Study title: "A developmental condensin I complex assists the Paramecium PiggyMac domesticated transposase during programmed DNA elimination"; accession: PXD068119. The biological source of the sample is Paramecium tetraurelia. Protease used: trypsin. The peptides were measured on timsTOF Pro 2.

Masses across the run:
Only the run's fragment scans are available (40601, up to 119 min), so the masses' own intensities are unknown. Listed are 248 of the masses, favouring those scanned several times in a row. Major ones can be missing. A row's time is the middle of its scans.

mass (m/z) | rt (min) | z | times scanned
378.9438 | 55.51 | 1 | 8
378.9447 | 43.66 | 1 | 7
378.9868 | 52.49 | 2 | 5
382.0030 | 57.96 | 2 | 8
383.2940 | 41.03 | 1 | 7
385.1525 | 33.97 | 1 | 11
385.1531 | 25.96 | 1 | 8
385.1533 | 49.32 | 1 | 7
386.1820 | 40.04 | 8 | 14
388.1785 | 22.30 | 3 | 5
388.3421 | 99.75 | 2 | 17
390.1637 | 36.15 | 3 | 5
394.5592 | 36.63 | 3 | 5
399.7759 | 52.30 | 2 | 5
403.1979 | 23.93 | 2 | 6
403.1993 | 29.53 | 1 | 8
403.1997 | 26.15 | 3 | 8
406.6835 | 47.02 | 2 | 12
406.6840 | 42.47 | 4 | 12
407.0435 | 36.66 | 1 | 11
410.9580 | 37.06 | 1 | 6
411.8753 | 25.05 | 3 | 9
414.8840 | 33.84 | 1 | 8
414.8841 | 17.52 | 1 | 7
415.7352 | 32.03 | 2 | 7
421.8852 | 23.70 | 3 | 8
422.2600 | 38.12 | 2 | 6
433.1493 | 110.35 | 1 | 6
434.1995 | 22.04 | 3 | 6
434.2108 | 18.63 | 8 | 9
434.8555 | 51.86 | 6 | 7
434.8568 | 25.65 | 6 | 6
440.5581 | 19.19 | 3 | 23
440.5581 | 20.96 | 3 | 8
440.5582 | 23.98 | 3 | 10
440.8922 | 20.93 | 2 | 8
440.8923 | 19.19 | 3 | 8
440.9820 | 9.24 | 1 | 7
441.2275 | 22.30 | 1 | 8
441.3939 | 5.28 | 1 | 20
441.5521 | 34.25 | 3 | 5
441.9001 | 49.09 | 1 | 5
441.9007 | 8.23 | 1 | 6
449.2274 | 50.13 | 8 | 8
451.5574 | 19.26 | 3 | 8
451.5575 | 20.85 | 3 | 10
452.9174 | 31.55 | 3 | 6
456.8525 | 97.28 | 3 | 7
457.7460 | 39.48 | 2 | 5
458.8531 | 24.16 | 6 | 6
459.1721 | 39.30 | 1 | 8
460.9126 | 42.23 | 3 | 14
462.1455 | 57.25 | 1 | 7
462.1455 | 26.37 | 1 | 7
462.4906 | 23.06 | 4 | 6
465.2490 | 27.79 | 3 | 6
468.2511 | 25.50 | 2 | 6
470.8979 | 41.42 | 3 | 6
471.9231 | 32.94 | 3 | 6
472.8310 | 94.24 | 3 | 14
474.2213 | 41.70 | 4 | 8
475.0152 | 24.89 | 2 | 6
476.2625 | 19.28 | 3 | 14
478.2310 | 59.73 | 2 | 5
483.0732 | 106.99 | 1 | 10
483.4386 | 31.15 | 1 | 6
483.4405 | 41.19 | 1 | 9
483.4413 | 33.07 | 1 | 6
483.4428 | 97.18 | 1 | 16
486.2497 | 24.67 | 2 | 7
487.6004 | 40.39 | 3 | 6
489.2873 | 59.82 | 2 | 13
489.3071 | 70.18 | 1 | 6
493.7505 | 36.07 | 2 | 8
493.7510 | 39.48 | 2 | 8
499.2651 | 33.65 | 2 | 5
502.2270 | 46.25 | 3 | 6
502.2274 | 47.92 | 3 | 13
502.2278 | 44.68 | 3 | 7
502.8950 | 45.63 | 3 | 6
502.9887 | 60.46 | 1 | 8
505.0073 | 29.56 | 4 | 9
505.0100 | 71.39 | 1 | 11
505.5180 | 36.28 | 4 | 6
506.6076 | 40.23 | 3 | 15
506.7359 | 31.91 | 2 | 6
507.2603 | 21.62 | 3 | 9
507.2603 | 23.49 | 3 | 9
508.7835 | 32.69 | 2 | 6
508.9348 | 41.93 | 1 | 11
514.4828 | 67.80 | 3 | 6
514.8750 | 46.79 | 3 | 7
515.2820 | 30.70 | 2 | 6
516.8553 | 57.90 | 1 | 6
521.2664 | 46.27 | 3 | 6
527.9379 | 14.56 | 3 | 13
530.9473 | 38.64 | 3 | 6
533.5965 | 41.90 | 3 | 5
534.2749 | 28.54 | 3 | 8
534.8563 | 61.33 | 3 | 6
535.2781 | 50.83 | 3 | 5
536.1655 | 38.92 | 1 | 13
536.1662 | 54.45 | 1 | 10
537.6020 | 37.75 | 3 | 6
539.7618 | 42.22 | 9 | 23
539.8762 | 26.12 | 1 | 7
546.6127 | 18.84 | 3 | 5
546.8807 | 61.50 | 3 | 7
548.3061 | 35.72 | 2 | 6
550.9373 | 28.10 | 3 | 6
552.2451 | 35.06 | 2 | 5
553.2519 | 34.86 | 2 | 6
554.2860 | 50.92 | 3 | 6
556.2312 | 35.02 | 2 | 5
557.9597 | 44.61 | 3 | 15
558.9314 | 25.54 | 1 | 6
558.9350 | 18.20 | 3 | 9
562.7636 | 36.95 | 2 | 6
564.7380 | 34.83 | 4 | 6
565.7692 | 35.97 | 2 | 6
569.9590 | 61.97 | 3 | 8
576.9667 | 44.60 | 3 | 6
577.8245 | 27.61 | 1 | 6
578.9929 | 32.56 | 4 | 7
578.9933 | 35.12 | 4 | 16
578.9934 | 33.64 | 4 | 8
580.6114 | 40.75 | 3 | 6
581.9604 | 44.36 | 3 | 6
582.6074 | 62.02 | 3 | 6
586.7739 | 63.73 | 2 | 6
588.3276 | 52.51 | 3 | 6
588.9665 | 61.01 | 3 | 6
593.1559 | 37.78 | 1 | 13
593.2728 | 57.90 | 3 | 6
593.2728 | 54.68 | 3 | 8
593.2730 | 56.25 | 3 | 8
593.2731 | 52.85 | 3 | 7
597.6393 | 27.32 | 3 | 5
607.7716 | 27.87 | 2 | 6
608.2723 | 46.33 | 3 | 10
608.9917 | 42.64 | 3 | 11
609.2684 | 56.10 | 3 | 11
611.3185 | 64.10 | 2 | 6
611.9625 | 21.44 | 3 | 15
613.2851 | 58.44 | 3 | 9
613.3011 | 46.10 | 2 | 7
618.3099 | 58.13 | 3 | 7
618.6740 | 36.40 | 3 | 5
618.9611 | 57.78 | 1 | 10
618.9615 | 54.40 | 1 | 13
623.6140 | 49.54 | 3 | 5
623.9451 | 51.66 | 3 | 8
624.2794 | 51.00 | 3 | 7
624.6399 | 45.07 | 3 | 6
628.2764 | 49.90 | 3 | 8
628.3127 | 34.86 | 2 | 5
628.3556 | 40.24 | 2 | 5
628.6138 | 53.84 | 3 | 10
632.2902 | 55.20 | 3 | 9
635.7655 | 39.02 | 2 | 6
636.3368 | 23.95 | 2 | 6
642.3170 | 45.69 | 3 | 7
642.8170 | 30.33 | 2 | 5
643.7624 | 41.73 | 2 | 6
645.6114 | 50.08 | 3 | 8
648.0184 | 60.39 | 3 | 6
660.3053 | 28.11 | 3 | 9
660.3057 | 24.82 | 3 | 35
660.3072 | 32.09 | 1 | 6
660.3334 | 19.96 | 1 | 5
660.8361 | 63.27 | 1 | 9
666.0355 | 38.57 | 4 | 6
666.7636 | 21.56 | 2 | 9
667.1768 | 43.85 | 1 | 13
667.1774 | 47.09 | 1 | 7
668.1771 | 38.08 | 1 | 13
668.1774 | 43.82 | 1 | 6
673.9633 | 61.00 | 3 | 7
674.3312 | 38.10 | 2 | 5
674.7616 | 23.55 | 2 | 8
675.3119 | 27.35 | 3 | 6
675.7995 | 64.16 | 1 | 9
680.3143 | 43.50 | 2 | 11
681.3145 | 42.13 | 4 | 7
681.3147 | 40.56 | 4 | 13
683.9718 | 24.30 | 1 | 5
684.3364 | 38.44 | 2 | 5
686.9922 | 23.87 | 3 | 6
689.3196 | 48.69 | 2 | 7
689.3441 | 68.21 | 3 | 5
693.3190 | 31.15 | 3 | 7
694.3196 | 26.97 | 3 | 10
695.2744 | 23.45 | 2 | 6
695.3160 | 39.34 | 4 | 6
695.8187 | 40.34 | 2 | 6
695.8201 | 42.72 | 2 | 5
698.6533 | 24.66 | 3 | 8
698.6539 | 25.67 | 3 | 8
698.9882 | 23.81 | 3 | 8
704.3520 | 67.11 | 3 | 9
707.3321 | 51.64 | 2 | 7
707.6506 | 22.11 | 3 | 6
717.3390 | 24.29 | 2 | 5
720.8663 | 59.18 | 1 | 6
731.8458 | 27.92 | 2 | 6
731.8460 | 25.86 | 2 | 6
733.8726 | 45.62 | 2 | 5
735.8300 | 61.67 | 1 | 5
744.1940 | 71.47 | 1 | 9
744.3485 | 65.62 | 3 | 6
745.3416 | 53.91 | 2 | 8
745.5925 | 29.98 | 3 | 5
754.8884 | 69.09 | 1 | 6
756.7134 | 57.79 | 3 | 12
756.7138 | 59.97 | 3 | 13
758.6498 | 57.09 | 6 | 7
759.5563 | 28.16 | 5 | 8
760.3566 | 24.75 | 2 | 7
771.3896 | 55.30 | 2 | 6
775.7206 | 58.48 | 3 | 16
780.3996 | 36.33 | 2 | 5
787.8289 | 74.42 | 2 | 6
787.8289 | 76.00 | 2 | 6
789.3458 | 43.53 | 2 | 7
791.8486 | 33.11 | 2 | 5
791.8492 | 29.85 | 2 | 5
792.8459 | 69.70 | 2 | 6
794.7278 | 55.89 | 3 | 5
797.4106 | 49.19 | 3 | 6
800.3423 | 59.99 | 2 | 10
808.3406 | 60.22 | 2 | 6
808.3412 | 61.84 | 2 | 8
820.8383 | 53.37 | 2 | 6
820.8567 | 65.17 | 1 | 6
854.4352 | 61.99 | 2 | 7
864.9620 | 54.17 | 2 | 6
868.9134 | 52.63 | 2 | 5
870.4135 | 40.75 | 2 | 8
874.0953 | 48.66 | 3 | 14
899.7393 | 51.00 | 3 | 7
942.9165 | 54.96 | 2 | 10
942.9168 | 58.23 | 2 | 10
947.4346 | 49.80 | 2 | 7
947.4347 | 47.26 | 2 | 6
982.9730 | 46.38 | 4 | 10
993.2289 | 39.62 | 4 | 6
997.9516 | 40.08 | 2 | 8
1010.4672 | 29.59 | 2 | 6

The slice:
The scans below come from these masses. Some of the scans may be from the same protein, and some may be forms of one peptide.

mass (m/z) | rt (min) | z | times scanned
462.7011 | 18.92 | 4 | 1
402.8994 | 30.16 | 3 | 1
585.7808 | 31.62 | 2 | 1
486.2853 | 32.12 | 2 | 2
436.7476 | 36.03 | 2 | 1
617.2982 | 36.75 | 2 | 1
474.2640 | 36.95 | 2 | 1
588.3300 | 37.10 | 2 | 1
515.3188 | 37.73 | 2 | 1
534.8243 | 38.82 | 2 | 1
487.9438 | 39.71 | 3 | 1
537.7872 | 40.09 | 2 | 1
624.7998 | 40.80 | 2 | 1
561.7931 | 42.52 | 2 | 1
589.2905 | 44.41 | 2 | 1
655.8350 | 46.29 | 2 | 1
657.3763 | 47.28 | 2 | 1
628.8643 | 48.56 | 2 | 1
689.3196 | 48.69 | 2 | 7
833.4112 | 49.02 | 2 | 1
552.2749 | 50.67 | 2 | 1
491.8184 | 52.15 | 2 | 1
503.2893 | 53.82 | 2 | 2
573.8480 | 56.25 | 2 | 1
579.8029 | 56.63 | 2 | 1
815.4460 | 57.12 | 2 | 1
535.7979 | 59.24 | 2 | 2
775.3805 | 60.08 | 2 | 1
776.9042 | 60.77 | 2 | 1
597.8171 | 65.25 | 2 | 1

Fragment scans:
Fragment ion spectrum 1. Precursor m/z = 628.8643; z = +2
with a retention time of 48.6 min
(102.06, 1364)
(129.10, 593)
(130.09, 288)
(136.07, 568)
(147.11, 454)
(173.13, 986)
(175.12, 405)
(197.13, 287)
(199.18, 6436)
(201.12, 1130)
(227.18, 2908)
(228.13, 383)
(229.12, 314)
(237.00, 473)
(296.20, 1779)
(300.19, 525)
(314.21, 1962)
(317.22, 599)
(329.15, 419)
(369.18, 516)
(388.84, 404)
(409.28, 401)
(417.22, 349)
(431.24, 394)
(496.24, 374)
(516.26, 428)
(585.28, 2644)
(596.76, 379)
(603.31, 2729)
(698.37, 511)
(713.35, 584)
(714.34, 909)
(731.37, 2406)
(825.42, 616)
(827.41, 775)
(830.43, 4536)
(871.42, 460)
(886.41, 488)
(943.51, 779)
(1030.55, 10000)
ID: IISIVQGNDLGK
ID confidence: firm, 99%
Marked peaks: {"y_1-H2O": 129.10, "y_1-NH3": 130.09, "y_1": 147.11, "internal IS-CO": 173.13, "a_2": 199.18, "internal IS": 201.12, "b_2": 227.18, "internal VQ": 228.13, "internal DL": 229.12, "b_3-H2O": 296.20, "y_3-NH3": 300.19, "b_3": 314.21, "y_3": 317.22, "b_4-H2O": 409.28, "y_6": 603.31, "y_7-H2O": 713.35, "y_7-NH3": 714.34, "y_7": 731.37, "y_8": 830.43, "y_9": 943.51, "y_10": 1030.55}

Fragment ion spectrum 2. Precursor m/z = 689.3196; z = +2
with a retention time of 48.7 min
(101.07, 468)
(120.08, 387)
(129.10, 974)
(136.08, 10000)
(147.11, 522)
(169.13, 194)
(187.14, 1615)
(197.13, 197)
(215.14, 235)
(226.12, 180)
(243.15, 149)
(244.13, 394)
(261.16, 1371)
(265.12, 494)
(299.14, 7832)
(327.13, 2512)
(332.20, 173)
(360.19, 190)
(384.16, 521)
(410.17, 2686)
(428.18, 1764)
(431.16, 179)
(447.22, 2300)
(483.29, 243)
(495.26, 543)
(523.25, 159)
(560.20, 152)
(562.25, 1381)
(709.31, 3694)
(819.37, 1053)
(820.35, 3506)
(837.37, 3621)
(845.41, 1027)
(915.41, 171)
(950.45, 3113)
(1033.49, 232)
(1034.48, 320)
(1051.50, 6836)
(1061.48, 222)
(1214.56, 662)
ID: YYTIQFDGENK
ID confidence: firm, 98%
Marked peaks: {"immonium Q": 101.07, "immonium F": 120.08, "y_1-H2O": 129.10, "immonium Y": 136.08, "y_1": 147.11, "internal TI-CO": 187.14, "internal TI-H2O": 197.13, "internal TI": 215.14, "y_2-H2O": 243.15, "y_2-NH3": 244.13, "y_2": 261.16, "internal YT": 265.12, "a_2": 299.14, "b_2": 327.13, "b_3-H2O": 410.17, "b_3": 428.18, "y_4": 447.22, "b_4-H2O": 523.25, "y_5": 562.25, "y_6": 709.31, "y_7-H2O": 819.37, "y_7-NH3": 820.35, "y_7": 837.37, "y_8": 950.45, "y_9-H2O": 1033.49, "y_9-NH3": 1034.48, "y_9": 1051.50, "y_10": 1214.56}

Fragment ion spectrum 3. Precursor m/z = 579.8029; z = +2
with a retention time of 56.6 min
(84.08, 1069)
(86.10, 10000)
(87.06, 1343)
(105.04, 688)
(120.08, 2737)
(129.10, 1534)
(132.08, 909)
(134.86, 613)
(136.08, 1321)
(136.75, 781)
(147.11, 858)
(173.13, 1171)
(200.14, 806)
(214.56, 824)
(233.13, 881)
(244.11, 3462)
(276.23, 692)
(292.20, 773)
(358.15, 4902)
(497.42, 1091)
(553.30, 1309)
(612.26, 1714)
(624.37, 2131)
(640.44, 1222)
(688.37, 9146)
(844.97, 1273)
ID: GWNLPPLM(+15.99)SK
ID confidence: good, 90%
Marked peaks: {"immonium K-NH3": 84.08, "immonium L/I": 86.10, "immonium N": 87.06, "y_1-H2O": 129.10, "y_1": 147.11, "b_2": 244.11, "b_3": 358.15, "y_6-CH4SO": 624.37, "y_6": 688.37}

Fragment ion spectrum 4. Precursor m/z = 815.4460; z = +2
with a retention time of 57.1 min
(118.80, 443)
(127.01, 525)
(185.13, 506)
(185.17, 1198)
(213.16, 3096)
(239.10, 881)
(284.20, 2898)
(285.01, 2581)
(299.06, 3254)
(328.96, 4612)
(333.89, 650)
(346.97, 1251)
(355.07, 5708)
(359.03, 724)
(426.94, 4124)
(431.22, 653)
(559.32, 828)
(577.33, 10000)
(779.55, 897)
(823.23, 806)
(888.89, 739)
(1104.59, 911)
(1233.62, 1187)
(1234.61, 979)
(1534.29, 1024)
ID: LVALEQQDGVPGYIK
ID confidence: good, 90%
Marked peaks: {"a_2": 185.17, "b_2": 213.16, "b_3": 284.20, "y_5": 577.33, "y_11": 1233.62}

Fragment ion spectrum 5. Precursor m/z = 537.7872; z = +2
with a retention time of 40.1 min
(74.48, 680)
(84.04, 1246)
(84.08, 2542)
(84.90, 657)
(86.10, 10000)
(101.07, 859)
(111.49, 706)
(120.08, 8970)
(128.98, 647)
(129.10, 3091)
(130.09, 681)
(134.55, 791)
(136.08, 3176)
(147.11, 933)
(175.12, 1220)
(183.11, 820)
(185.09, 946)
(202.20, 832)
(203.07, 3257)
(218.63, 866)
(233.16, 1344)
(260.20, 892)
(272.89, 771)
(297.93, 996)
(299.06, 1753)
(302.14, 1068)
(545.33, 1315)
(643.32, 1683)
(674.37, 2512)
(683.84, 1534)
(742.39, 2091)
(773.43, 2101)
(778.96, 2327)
ID: SDVVELGEVK
ID confidence: firm, 99%
Marked peaks: {"immonium E-H2O": 84.04, "immonium K-NH3": 84.08, "immonium L/I": 86.10, "y_1-H2O": 129.10, "y_1-NH3": 130.09, "y_1": 147.11, "b_2": 203.07, "b_3": 302.14, "y_5": 545.33, "b_6": 643.32, "y_6": 674.37, "y_7": 773.43}

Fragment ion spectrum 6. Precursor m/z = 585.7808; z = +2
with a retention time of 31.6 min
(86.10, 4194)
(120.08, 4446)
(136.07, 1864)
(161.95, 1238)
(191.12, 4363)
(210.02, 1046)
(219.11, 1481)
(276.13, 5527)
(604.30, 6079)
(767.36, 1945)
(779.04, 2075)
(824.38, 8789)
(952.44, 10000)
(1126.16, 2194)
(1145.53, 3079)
ID: FAGAGYGVDASR
ID confidence: good, 90%
Marked peaks: {"immonium F": 120.08, "immonium Y": 136.07, "a_2": 191.12, "b_2": 219.11, "b_3": 276.13, "y_6": 604.30, "y_7": 767.36, "y_8": 824.38, "y_10": 952.44}

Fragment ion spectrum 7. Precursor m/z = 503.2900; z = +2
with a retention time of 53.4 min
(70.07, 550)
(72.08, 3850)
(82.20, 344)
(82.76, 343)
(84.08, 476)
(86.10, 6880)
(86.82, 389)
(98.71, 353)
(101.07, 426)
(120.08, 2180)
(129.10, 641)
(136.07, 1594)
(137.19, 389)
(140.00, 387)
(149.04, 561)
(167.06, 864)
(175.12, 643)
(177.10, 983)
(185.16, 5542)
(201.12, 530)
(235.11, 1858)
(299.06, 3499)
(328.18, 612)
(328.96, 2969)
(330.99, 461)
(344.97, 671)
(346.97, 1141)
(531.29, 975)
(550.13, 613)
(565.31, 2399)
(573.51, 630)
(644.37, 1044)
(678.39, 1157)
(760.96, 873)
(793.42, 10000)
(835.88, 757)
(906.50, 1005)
ID: VLDIYNIR
ID confidence: firm, 99%
Marked peaks: {"immonium V": 72.08, "immonium L/I": 86.10, "immonium Y": 136.07, "y_1": 175.12, "a_2": 185.16, "b_3": 328.18, "y_4": 565.31, "y_5": 678.39, "y_6": 793.42, "y_7": 906.50}

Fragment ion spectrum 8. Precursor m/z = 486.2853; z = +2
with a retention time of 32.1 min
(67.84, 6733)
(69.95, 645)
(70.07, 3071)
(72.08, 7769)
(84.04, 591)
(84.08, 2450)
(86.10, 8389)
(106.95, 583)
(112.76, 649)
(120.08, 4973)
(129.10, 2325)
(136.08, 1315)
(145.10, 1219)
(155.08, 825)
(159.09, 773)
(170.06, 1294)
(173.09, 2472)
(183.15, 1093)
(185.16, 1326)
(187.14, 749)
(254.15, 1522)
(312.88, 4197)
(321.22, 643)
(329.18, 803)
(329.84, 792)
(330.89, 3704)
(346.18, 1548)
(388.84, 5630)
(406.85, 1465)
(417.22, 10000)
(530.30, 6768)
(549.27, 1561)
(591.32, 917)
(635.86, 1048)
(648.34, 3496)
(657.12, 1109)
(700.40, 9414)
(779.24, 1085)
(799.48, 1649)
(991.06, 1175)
ID: ATVGLIAGGGR
ID confidence: firm, 99%
Marked peaks: {"immonium V": 72.08, "immonium L/I": 86.10, "a_2": 145.10, "b_2-H2O": 155.08, "b_2": 173.09, "b_3-H2O": 254.15, "b_4": 329.18, "y_4": 346.18, "y_5": 417.22, "y_6": 530.30, "y_8": 700.40, "y_9": 799.48}

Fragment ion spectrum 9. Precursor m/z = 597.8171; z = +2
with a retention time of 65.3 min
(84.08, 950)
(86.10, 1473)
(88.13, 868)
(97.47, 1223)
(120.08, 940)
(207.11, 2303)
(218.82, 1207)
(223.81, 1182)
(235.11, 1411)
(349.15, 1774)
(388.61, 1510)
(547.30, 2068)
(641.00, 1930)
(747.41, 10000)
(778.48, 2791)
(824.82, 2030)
ID: SFNVSLPFQR
ID confidence: good, 90%
Marked peaks: {"immonium L/I": 86.10, "immonium F": 120.08, "a_2": 207.11, "b_2": 235.11, "b_3": 349.15, "y_4": 547.30, "y_6": 747.41}

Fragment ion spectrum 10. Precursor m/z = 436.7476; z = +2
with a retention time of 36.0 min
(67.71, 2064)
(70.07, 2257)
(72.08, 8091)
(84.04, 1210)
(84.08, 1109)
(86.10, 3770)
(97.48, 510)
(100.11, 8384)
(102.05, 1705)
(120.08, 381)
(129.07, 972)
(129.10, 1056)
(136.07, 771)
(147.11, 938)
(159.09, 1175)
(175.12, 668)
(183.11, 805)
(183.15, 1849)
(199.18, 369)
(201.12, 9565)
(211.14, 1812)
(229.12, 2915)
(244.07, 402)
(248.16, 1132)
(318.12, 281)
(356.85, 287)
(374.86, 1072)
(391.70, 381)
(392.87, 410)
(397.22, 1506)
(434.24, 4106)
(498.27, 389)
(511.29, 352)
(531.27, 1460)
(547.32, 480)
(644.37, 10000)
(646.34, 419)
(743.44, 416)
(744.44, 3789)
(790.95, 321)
ID: VEPIWTK
ID confidence: fair, 75%
Marked peaks: {"immonium P": 70.07, "immonium V": 72.08, "immonium E-H2O": 84.04, "immonium K-NH3": 84.08, "immonium L/I": 86.10, "immonium E": 102.05, "y_1-H2O": 129.10, "y_1": 147.11, "immonium W": 159.09, "internal PI-CO": 183.15, "a_2": 201.12, "internal PI": 211.14, "b_2": 229.12, "y_2": 248.16, "internal PIW": 397.22, "y_3": 434.24, "internal PIWT": 498.27, "y_4": 547.32, "y_5": 644.37}

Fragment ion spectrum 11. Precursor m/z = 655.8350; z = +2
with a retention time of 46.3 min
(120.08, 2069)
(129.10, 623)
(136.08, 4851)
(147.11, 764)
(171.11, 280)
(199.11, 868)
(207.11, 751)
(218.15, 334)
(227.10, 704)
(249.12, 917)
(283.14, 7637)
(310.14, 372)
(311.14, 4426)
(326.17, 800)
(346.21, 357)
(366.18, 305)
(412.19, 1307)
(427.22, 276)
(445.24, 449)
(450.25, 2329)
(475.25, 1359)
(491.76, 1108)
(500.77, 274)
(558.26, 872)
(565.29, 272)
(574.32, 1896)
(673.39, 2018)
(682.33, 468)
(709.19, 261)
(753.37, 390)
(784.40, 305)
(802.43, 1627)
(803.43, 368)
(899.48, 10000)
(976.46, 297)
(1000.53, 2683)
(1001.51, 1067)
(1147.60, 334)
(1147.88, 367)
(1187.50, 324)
ID: YFTPEVVEQAK
ID confidence: firm, 99%
Marked peaks: {"immonium F": 120.08, "y_1-H2O": 129.10, "immonium Y": 136.08, "y_1": 147.11, "internal TP-CO": 171.11, "internal TP": 199.11, "y_2": 218.15, "internal PE": 227.10, "internal FT": 249.12, "a_2": 283.14, "b_2": 311.14, "internal PEV": 326.17, "y_3": 346.21, "b_3": 412.19, "y_8^2": 450.25, "y_4": 475.25, "y_9-H2O^2": 491.76, "y_9^2": 500.77, "y_10-H2O^2": 565.29, "y_5": 574.32, "y_6": 673.39, "y_7": 802.43, "y_8": 899.48, "y_9": 1000.53, "y_10": 1147.60}

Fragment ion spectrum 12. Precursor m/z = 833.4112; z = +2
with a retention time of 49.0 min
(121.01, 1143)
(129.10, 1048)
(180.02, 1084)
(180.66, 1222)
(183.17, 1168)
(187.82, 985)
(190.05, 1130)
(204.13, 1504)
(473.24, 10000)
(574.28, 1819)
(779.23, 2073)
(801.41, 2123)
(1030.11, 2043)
ID: (+42.01)-M(+15.99)QGFKVETITPGDGK
ID confidence: good, 90%
Marked peaks: {"y_1-H2O": 129.10, "b_1": 190.05, "y_2": 204.13, "y_5": 473.24, "y_6": 574.28, "p-CH4SO^2": 801.41}

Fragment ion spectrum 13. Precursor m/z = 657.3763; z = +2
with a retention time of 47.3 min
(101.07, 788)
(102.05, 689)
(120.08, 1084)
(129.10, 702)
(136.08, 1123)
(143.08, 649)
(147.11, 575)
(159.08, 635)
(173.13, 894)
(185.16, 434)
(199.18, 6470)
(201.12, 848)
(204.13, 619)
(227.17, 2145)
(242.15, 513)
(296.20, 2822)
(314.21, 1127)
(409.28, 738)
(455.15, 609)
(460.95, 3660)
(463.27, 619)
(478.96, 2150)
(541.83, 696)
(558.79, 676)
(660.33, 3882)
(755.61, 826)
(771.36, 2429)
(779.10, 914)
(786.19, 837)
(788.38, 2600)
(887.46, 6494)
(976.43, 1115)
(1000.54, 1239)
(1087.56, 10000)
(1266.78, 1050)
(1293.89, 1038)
Relative to scan 1, the neutral mass is about 57.02 Da heavier. The peaks in common include scan 1's b_2, b_3 and y_1. Moved by the same mass: that scan's y_6 to 660.33, y_7 to 788.38, y_8 to 887.46, y_9 to 1000.54, y_10 to 1087.56.
ID: IISIVQGND(+57.02)LGK
ID confidence: fair, 70%
Marked peaks: {"immonium Q": 101.07, "y_1-H2O": 129.10, "y_1": 147.11, "internal IS-CO": 173.13, "a_2": 199.18, "internal IS": 201.12, "y_2": 204.13, "b_2": 227.17, "b_3-H2O": 296.20, "b_3": 314.21, "b_4-H2O": 409.28, "y_6": 660.33, "y_7-NH3": 771.36, "y_7": 788.38, "y_8": 887.46, "y_9": 1000.54, "y_10": 1087.56}

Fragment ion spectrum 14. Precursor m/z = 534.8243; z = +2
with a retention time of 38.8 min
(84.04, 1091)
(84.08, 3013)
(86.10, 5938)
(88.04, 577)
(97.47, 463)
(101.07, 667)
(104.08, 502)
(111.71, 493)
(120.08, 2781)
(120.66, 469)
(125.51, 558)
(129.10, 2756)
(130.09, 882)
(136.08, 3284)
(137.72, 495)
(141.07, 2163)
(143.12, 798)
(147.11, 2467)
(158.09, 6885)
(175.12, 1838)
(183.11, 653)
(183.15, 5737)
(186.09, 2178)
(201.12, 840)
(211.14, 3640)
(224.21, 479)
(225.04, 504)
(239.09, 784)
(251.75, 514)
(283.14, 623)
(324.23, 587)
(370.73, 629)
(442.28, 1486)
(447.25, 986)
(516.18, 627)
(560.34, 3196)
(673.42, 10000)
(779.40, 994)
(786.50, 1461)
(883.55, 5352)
ID: NAPIILQATK
ID confidence: firm, 99%
Marked peaks: {"immonium Q-NH3": 84.04, "immonium K-NH3": 84.08, "immonium L/I": 86.10, "immonium Q": 101.07, "y_1-H2O": 129.10, "y_1-NH3": 130.09, "y_1": 147.11, "a_2": 158.09, "internal PI-CO": 183.15, "b_2": 186.09, "internal PI": 211.14, "b_3": 283.14, "internal PII": 324.23, "y_8^2": 442.28, "y_4": 447.25, "y_5": 560.34, "y_6": 673.42, "y_7": 786.50, "y_8": 883.55}

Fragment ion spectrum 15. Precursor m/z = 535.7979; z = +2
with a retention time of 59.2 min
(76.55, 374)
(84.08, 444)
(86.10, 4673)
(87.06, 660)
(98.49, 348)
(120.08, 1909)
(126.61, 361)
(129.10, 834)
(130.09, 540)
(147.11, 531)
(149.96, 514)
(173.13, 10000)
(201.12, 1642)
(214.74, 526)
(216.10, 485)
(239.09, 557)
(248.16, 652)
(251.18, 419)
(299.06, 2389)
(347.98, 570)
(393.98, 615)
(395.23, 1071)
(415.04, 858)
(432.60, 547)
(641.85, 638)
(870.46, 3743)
ID: SINTFLFTK
ID confidence: fair, 70%
Marked peaks: {"immonium K-NH3": 84.08, "immonium L/I": 86.10, "immonium N": 87.06, "immonium F": 120.08, "y_1-H2O": 129.10, "y_1-NH3": 130.09, "y_1": 147.11, "a_2": 173.13, "b_2": 201.12, "internal NT": 216.10, "y_2": 248.16, "y_3": 395.23, "y_7": 870.46}

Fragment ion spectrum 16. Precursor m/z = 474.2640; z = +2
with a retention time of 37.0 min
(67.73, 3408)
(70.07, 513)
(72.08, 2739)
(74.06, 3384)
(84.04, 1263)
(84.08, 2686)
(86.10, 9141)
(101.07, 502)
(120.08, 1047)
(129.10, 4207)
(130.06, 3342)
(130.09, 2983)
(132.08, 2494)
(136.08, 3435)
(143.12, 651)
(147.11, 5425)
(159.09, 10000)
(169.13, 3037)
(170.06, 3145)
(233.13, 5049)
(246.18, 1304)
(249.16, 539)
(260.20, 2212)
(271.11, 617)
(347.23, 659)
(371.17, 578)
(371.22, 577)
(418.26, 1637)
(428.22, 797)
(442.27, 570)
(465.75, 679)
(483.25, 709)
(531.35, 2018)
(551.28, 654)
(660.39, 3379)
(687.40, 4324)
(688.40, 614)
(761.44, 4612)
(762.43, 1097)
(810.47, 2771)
ID: WTELATVK
ID confidence: firm, 99%
Marked peaks: {"immonium V": 72.08, "immonium T": 74.06, "immonium E-H2O": 84.04, "immonium K-NH3": 84.08, "immonium L/I": 86.10, "y_1-H2O": 129.10, "y_1-NH3": 130.09, "y_1": 147.11, "immonium W": 159.09, "y_2": 246.18, "y_3": 347.23, "y_4": 418.26, "p-NH3^2": 465.75, "y_5": 531.35, "y_6": 660.39, "y_7": 761.44}

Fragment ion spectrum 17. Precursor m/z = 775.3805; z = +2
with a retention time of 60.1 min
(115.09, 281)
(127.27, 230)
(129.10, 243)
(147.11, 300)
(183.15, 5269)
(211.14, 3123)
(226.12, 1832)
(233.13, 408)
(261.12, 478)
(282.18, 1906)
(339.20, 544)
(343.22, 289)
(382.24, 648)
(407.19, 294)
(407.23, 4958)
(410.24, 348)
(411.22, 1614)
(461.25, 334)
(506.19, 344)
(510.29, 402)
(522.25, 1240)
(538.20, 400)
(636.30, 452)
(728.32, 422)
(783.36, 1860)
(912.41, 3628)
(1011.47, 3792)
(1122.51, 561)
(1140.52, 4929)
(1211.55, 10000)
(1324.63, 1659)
ID: GAPLAEVEFNDPYK
ID confidence: firm, 99%
Marked peaks: {"y_1-H2O": 129.10, "y_1": 147.11, "internal PL-CO": 183.15, "internal PL": 211.14, "b_3": 226.12, "internal PY-CO": 233.13, "internal PY": 261.12, "internal APL": 282.18, "b_4": 339.20, "a_5": 382.24, "y_3": 407.23, "b_5": 410.24, "internal PLAE": 411.22, "internal PLAEV": 510.29, "y_4": 522.25, "y_5": 636.30, "y_6": 783.36, "y_7": 912.41, "y_8": 1011.47, "y_9-H2O": 1122.51, "y_9": 1140.52, "y_10": 1211.55, "y_11": 1324.63}

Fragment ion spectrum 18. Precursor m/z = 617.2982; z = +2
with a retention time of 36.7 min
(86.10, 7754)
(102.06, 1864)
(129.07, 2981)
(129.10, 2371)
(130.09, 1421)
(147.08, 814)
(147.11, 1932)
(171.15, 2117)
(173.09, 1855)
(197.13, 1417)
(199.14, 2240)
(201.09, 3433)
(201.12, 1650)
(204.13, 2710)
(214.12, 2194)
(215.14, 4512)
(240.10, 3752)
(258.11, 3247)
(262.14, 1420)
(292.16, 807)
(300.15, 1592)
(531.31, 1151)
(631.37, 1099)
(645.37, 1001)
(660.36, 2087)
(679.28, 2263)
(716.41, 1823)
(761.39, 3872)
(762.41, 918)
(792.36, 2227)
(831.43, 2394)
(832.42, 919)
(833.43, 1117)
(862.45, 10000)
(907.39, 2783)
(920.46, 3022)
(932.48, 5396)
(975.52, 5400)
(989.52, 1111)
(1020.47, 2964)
ID: VNLDLC(+57.02)ESQR
ID confidence: good, 90%
Marked peaks: {"immonium L/I": 86.10, "immonium E": 102.06, "b_2": 214.12, "y_5": 679.28, "y_6": 792.36, "y_7": 907.39, "y_8": 1020.47}

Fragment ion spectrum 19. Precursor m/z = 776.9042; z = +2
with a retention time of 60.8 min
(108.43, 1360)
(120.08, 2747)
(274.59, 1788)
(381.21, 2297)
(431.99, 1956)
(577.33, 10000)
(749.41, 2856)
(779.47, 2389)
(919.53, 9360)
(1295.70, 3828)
ID: QEFTQGLTAPVSFK
ID confidence: good, 90%
Marked peaks: {"immonium F": 120.08, "y_3": 381.21, "y_5": 577.33, "y_7": 749.41, "y_9": 919.53, "y_12": 1295.70}

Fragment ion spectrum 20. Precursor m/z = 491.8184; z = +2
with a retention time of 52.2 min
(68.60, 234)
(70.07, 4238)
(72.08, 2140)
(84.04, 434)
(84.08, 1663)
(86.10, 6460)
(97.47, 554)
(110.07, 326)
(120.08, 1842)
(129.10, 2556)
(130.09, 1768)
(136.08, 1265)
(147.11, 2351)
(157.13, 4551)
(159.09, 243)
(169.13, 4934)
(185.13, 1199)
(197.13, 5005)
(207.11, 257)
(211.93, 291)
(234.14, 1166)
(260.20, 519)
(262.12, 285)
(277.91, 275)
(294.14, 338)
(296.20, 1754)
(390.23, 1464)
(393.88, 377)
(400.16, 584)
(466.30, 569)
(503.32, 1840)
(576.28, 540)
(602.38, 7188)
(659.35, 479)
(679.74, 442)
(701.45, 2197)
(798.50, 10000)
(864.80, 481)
ID: ALPVVLGVSK
ID confidence: firm, 99%
Marked peaks: {"immonium P": 70.07, "immonium V": 72.08, "immonium K-NH3": 84.08, "immonium L/I": 86.10, "y_1-H2O": 129.10, "y_1-NH3": 130.09, "y_1": 147.11, "a_2": 157.13, "internal PV-CO": 169.13, "b_2": 185.13, "internal PV": 197.13, "y_2": 234.14, "internal PVV": 296.20, "y_4": 390.23, "internal PVVLG": 466.30, "y_5": 503.32, "y_6": 602.38, "y_7": 701.45, "y_8": 798.50}

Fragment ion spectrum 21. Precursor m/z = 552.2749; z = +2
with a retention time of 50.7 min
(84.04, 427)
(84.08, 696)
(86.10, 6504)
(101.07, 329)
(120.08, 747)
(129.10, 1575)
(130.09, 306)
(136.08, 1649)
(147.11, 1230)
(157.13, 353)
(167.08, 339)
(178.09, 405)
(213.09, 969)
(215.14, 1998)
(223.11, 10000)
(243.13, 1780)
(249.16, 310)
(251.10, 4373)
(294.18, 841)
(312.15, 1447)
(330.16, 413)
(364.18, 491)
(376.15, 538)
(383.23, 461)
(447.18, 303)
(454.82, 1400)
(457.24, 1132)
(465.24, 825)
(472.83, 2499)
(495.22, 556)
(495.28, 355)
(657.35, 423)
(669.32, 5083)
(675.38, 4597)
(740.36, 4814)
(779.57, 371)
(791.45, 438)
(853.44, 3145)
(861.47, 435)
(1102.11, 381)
ID: SYIAPDYFK
ID confidence: firm, 99%
Marked peaks: {"immonium K-NH3": 84.08, "immonium L/I": 86.10, "immonium F": 120.08, "y_1-H2O": 129.10, "y_1-NH3": 130.09, "immonium Y": 136.08, "y_1": 147.11, "internal PD": 213.09, "a_2": 223.11, "b_2": 251.10, "y_2": 294.18, "b_3": 364.18, "internal PDY": 376.15, "internal APDY": 447.18, "y_3": 457.24, "y_5": 669.32, "y_6": 740.36, "y_7": 853.44}

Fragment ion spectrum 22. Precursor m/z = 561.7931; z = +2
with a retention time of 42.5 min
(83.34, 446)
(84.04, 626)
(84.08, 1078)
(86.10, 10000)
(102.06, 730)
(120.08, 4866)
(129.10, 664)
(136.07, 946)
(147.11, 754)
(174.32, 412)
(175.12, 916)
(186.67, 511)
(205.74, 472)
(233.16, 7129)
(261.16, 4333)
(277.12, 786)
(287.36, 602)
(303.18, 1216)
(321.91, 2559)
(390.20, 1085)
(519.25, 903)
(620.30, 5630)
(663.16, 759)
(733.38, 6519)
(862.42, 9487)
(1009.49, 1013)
ID: LFEITSEQR
ID confidence: firm, 99%
Marked peaks: {"immonium E-H2O": 84.04, "immonium L/I": 86.10, "immonium E": 102.06, "immonium F": 120.08, "y_1": 175.12, "a_2": 233.16, "b_2": 261.16, "internal FE": 277.12, "y_2": 303.18, "b_3": 390.20, "y_4": 519.25, "y_5": 620.30, "y_6": 733.38, "y_7": 862.42, "y_8": 1009.49}

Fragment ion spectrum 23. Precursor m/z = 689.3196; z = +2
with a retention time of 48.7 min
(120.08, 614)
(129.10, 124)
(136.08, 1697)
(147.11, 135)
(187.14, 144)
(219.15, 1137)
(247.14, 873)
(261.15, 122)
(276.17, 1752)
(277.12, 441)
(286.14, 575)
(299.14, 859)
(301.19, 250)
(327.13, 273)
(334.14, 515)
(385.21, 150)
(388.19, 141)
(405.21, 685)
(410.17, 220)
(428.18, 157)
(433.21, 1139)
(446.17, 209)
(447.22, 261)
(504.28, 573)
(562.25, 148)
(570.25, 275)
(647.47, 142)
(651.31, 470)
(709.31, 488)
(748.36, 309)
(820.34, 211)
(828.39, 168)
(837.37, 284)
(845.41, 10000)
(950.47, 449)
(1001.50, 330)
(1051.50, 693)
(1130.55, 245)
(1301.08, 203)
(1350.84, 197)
ID: YYTIQFDNDAK
ID confidence: fair, 65%
Other possibilities: YYTIQFDGENK (speculative, 25%)
Marked peaks, assuming the first: {"immonium F": 120.08, "y_1-H2O": 129.10, "immonium Y": 136.08, "y_1": 147.11, "a_2": 299.14, "b_2": 327.13, "b_3-H2O": 410.17, "b_3": 428.18, "y_4": 447.22, "y_5": 562.25, "b_5-H2O": 651.31, "y_6": 709.31, "y_7-NH3": 820.34, "y_7": 837.37, "y_9": 1051.50}
Further peaks fit a co-eluting peptide: VFEGVPPPYDTR (2+), giving b_2 247.14, y_2 276.17, b_4 433.21, y_6 748.36, y_7 845.41, y_9 1001.50, y_10 1130.55

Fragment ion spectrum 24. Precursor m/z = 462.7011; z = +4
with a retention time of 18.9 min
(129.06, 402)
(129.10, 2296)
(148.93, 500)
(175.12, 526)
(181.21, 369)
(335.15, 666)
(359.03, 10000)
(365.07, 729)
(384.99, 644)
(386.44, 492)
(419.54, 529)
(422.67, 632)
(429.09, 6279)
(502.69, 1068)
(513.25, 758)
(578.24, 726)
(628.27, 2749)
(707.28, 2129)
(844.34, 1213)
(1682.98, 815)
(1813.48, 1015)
ID: EC(+57.02)KLDVVC(+57.02)HENEC(+57.02)R
ID confidence: good, 90%
Marked peaks: {"y_1": 175.12, "y_2": 335.15, "y_6^2": 422.67, "y_7^2": 502.69, "b_4-H2O": 513.25, "y_4": 578.24, "b_5-H2O": 628.27, "y_5": 707.28, "y_6": 844.34}

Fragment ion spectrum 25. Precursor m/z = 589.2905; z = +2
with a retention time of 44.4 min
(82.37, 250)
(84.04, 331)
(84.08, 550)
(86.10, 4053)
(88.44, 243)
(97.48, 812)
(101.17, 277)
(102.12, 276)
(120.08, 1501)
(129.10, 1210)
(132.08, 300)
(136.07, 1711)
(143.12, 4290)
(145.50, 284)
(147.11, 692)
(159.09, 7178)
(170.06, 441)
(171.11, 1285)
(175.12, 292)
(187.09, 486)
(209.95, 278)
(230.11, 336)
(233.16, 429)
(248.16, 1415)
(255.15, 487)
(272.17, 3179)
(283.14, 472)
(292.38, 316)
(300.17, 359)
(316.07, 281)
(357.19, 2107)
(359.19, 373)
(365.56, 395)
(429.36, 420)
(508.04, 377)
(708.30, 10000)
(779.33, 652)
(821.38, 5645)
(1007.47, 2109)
ID: GIWISEDETK
ID confidence: firm, 99%
Marked peaks: {"immonium E-H2O": 84.04, "immonium K-NH3": 84.08, "immonium L/I": 86.10, "y_1-H2O": 129.10, "a_2": 143.12, "y_1": 147.11, "immonium W": 159.09, "b_2": 171.11, "y_2": 248.16, "internal IW-CO": 272.17, "internal IW": 300.17, "b_3": 357.19, "y_6": 708.30, "y_7": 821.38, "y_8": 1007.47}

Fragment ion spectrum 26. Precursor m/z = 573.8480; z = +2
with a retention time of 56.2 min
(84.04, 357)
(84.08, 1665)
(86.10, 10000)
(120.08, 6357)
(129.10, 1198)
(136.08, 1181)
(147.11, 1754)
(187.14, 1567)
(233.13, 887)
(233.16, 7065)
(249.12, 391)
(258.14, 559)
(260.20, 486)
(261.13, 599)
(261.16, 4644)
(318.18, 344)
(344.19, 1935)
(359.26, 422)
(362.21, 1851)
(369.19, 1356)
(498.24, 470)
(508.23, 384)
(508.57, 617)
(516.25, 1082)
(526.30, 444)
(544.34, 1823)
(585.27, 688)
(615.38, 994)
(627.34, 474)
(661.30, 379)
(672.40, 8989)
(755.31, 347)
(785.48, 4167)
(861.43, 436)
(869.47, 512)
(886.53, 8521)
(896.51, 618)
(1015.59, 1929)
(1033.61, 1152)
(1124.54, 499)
ID: IFTLGAGQVIK
ID confidence: firm, 99%
Marked peaks: {"immonium Q-NH3": 84.04, "immonium K-NH3": 84.08, "immonium L/I": 86.10, "immonium F": 120.08, "y_1-H2O": 129.10, "y_1": 147.11, "a_2": 233.16, "internal FT": 249.12, "y_2": 260.20, "b_2": 261.16, "b_3-H2O": 344.19, "y_3": 359.26, "b_3": 362.21, "y_5": 544.34, "y_6": 615.38, "y_7": 672.40, "y_8": 785.48, "y_9": 886.53, "y_10-H2O": 1015.59, "y_10": 1033.61}

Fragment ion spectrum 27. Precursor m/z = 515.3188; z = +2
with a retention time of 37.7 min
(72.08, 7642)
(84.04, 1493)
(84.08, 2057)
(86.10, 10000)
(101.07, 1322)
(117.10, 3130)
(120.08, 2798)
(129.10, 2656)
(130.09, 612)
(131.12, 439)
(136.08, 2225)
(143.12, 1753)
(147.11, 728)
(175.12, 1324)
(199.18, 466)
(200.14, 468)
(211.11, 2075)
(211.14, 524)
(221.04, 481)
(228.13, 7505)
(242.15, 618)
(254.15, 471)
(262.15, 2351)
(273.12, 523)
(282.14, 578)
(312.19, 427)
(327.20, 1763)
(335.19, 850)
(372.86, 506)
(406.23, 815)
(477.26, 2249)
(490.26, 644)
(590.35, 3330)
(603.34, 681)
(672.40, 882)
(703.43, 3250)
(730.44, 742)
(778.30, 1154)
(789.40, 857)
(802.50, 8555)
ID: VQVLLAASTK
ID confidence: firm, 99%
Marked peaks: {"immonium V": 72.08, "immonium Q-NH3": 84.04, "immonium K-NH3": 84.08, "immonium L/I": 86.10, "immonium Q": 101.07, "y_1-H2O": 129.10, "y_1-NH3": 130.09, "y_1": 147.11, "a_2": 200.14, "b_2-NH3": 211.11, "b_2": 228.13, "b_3": 327.20, "y_3": 335.19, "y_4": 406.23, "y_5": 477.26, "y_6": 590.35, "y_7": 703.43, "y_8": 802.50}

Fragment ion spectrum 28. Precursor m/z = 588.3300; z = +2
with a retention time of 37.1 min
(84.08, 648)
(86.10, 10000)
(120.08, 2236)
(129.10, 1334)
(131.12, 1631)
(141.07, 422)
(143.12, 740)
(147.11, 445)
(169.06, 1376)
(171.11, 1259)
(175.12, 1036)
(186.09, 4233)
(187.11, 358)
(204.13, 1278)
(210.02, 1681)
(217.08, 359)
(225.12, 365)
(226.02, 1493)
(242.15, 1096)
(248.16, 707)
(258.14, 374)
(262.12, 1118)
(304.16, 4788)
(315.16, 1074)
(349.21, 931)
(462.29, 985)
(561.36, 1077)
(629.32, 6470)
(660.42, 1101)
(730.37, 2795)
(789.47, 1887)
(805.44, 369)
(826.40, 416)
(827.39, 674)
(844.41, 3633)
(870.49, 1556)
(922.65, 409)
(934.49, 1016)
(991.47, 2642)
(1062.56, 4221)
ID: IGSEEVVLTTK
ID confidence: firm, 99%
Marked peaks: {"immonium K-NH3": 84.08, "immonium L/I": 86.10, "y_1-H2O": 129.10, "a_2": 143.12, "y_1": 147.11, "b_2": 171.11, "y_2": 248.16, "b_3": 258.14, "y_3": 349.21, "y_4": 462.29, "y_5": 561.36, "y_6": 660.42, "y_7": 789.47, "y_10": 1062.56}
Further peaks fit a co-eluting peptide: ANFNTPLDER (2+), giving y_1 175.12, b_2 186.09, y_2 304.16, y_5 629.32, y_6 730.37, y_7 844.41, y_8 991.47

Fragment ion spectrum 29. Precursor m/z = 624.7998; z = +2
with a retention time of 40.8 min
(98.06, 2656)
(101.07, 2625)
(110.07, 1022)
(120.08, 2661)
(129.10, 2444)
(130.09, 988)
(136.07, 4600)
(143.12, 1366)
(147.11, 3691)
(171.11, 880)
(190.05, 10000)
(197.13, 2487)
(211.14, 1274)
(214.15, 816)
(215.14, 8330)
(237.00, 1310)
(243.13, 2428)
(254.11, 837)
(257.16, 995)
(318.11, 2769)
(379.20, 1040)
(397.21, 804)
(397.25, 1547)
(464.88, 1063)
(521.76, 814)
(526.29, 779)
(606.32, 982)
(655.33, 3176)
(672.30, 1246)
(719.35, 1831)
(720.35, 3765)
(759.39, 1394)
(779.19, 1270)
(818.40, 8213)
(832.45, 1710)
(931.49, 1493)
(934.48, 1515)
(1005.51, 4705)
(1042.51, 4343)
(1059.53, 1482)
ID: (+42.01)-M(+15.99)QLYEEHLK
ID confidence: firm, 99%
Marked peaks: {"immonium Q": 101.07, "immonium H": 110.07, "y_1-H2O": 129.10, "y_1-NH3": 130.09, "immonium Y": 136.07, "y_1": 147.11, "b_1": 190.05, "b_2-CH4SO": 254.11, "b_2": 318.11, "y_3": 397.25, "y_8-NH3^2": 521.76, "y_4": 526.29, "y_5": 655.33, "y_6": 818.40, "y_7": 931.49, "y_8-NH3": 1042.51, "y_8": 1059.53}

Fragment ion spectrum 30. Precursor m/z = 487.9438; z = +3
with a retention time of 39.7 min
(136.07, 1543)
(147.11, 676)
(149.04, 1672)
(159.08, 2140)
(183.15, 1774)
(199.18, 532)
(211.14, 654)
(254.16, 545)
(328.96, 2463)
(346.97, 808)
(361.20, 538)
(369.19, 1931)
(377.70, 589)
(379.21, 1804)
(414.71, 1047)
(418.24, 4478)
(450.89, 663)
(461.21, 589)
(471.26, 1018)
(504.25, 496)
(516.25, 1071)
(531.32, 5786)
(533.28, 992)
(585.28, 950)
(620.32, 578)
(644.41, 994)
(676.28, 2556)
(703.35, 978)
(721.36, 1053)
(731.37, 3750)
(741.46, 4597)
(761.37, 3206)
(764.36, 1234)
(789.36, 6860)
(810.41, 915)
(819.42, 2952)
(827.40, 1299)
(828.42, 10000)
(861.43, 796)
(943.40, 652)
ID: HQLPGSTPILGVSR
ID confidence: firm, 99%
Marked peaks: {"b_3-H2O": 361.20, "b_3": 379.21, "y_4": 418.24, "y_5": 531.32, "b_5": 533.28, "b_6": 620.32, "y_6": 644.41, "b_7-H2O": 703.35, "b_7": 721.36, "y_7": 741.46}

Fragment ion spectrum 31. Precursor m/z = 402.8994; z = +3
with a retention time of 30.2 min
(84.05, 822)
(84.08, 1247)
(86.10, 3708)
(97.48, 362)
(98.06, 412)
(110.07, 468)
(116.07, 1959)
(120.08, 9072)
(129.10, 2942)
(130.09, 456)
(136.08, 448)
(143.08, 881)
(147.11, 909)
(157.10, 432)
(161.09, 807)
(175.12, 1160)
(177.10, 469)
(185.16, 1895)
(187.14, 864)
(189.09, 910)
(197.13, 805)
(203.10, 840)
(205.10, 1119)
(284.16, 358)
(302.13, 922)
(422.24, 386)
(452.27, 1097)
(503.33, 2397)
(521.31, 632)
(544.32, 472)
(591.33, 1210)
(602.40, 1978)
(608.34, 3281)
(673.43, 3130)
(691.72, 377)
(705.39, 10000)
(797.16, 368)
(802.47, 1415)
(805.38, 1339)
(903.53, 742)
ID: FGVTEAVVTKR
ID confidence: firm, 98%
Marked peaks: {"immonium E-H2O": 84.05, "immonium K-NH3": 84.08, "immonium F": 120.08, "y_1": 175.12, "a_2": 177.10, "b_2": 205.10, "internal TEA": 302.13, "y_8^2": 452.27, "y_4": 503.33, "y_10-H2O^2": 521.31, "y_5": 602.40, "y_6": 673.43, "y_7": 802.47, "y_8": 903.53}

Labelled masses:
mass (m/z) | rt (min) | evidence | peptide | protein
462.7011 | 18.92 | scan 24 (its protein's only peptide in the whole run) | EC(+57.02)KLDVVC(+57.02)HENEC(+57.02)R | B box-type domain-containing protein (A0CPM4) (rests on one peptide)
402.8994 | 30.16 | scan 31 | FGVTEAVVTKR | Phosphagen kinase C-terminal domain-containing protein (A0DI85)
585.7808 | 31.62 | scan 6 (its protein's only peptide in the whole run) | FAGAGYGVDASR | Ammonium transporter AmtB-like domain-containing protein (A0E1C2) (rests on one peptide)
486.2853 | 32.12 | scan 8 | ATVGLIAGGGR | Uncharacterized protein (A0C103)
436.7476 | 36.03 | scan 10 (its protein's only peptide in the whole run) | VEPIWTK (uncertain) | 60S acidic ribosomal protein P1 (A0CMI6), if the peptide is right (rests on one peptide)
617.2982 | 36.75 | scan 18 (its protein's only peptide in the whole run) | VNLDLC(+57.02)ESQR | Polyadenylate-binding protein (A0EDH3) (rests on one peptide)
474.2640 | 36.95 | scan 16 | WTELATVK | Phosphagen kinase C-terminal domain-containing protein (A0DI85)
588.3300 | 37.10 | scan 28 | IGSEEVVLTTK | Uncharacterized protein (A0DTH9)
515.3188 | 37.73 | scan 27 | VQVLLAASTK | KdC1
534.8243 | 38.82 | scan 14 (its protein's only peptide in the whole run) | NAPIILQATK | Uncharacterized protein (A0DHM1) (rests on one peptide)
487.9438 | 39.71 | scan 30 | HQLPGSTPILGVSR | Uncharacterized protein (A0DTH9)
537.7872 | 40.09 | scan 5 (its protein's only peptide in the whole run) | SDVVELGEVK | Dipeptidyl peptidase 3 (A0E5G8) (rests on one peptide)
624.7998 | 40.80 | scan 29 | (+42.01)-M(+15.99)QLYEEHLK | Uncharacterized protein (A0DTH9)
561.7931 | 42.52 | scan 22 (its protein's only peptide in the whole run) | LFEITSEQR | CRAL-TRIO domain-containing protein (A0E0A2) (rests on one peptide)
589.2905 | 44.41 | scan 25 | GIWISEDETK | Phosphagen kinase C-terminal domain-containing protein (A0DI85)
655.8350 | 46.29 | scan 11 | YFTPEVVEQAK | Phosphagen kinase C-terminal domain-containing protein (A0DI85)
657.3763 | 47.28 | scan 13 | IISIVQGND(+57.02)LGK (uncertain) | Phosphagen kinase C-terminal domain-containing protein (A0DI85), if the peptide is right
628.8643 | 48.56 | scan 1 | IISIVQGNDLGK | Phosphagen kinase C-terminal domain-containing protein (A0DI85)
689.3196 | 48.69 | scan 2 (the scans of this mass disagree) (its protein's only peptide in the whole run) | YYTIQFDGENK | Profilin (A0C7J8) (rests on one peptide)
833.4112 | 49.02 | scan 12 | (+42.01)-M(+15.99)QGFKVETITPGDGK | peptidylprolyl isomerase (A0CYA1)
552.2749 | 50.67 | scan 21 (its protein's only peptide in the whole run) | SYIAPDYFK | Uncharacterized protein (A0E2C7) (rests on one peptide)
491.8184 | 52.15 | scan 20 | ALPVVLGVSK | UTP-monosaccharide-1-phosphate uridylyltransferase (A0BX75)
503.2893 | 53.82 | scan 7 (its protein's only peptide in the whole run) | VLDIYNIR | Transcriptional adapter (A0CDV4) (rests on one peptide)
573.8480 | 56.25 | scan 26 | IFTLGAGQVIK | peptidylprolyl isomerase (A0CYA1)
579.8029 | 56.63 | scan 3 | GWNLPPLM(+15.99)SK | Phosphagen kinase C-terminal domain-containing protein (A0DI85)
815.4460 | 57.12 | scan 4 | LVALEQQDGVPGYIK | UTP-monosaccharide-1-phosphate uridylyltransferase (A0BX75)
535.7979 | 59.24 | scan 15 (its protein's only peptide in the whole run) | SINTFLFTK (uncertain) | Uncharacterized mitochondrial protein ORF5 (P15606), if the peptide is right (rests on one peptide)
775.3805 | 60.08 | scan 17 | GAPLAEVEFNDPYK | a variant or close relative of Uncharacterized protein (A0C103)
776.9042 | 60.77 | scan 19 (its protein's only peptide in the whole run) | QEFTQGLTAPVSFK | Aconitate hydratase (A0CV24) (rests on one peptide)
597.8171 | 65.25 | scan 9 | SFNVSLPFQR | Uncharacterized protein (A0DTH9)

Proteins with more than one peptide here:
- Scans 1, 3, 11, 16, 25 and 31: 6 peptides of Phosphagen kinase C-terminal domain-containing protein (GSPATT00017123001, A0DI85). These scans cover residues 31-38, 45-55, 148-157, 229-238, 250-261 and 356-366 of its 388 residues. Scan 13 may belong here too.
- Scans 4 and 20: 2 peptides of UTP-monosaccharide-1-phosphate uridylyltransferase (GSPATT00032995001, A0BX75). These scans cover residues 262-271 and 540-554 of its 562 residues.
- Scans 8 and 17: 2 peptides of Uncharacterized protein (GSPATT00033946001, A0C103) or of its close relatives.
- Scans 9, 28, 29 and 30: 4 peptides of Uncharacterized protein (GSPATT00020027001, A0DTH9). These scans cover residues 1-19, 25-35 and 158-171 of its 640 residues.
- Scans 12 and 26: 2 peptides of peptidylprolyl isomerase (GSPATT00011368001, A0CYA1). These scans cover residues 1-15 and 49-59 of its 109 residues.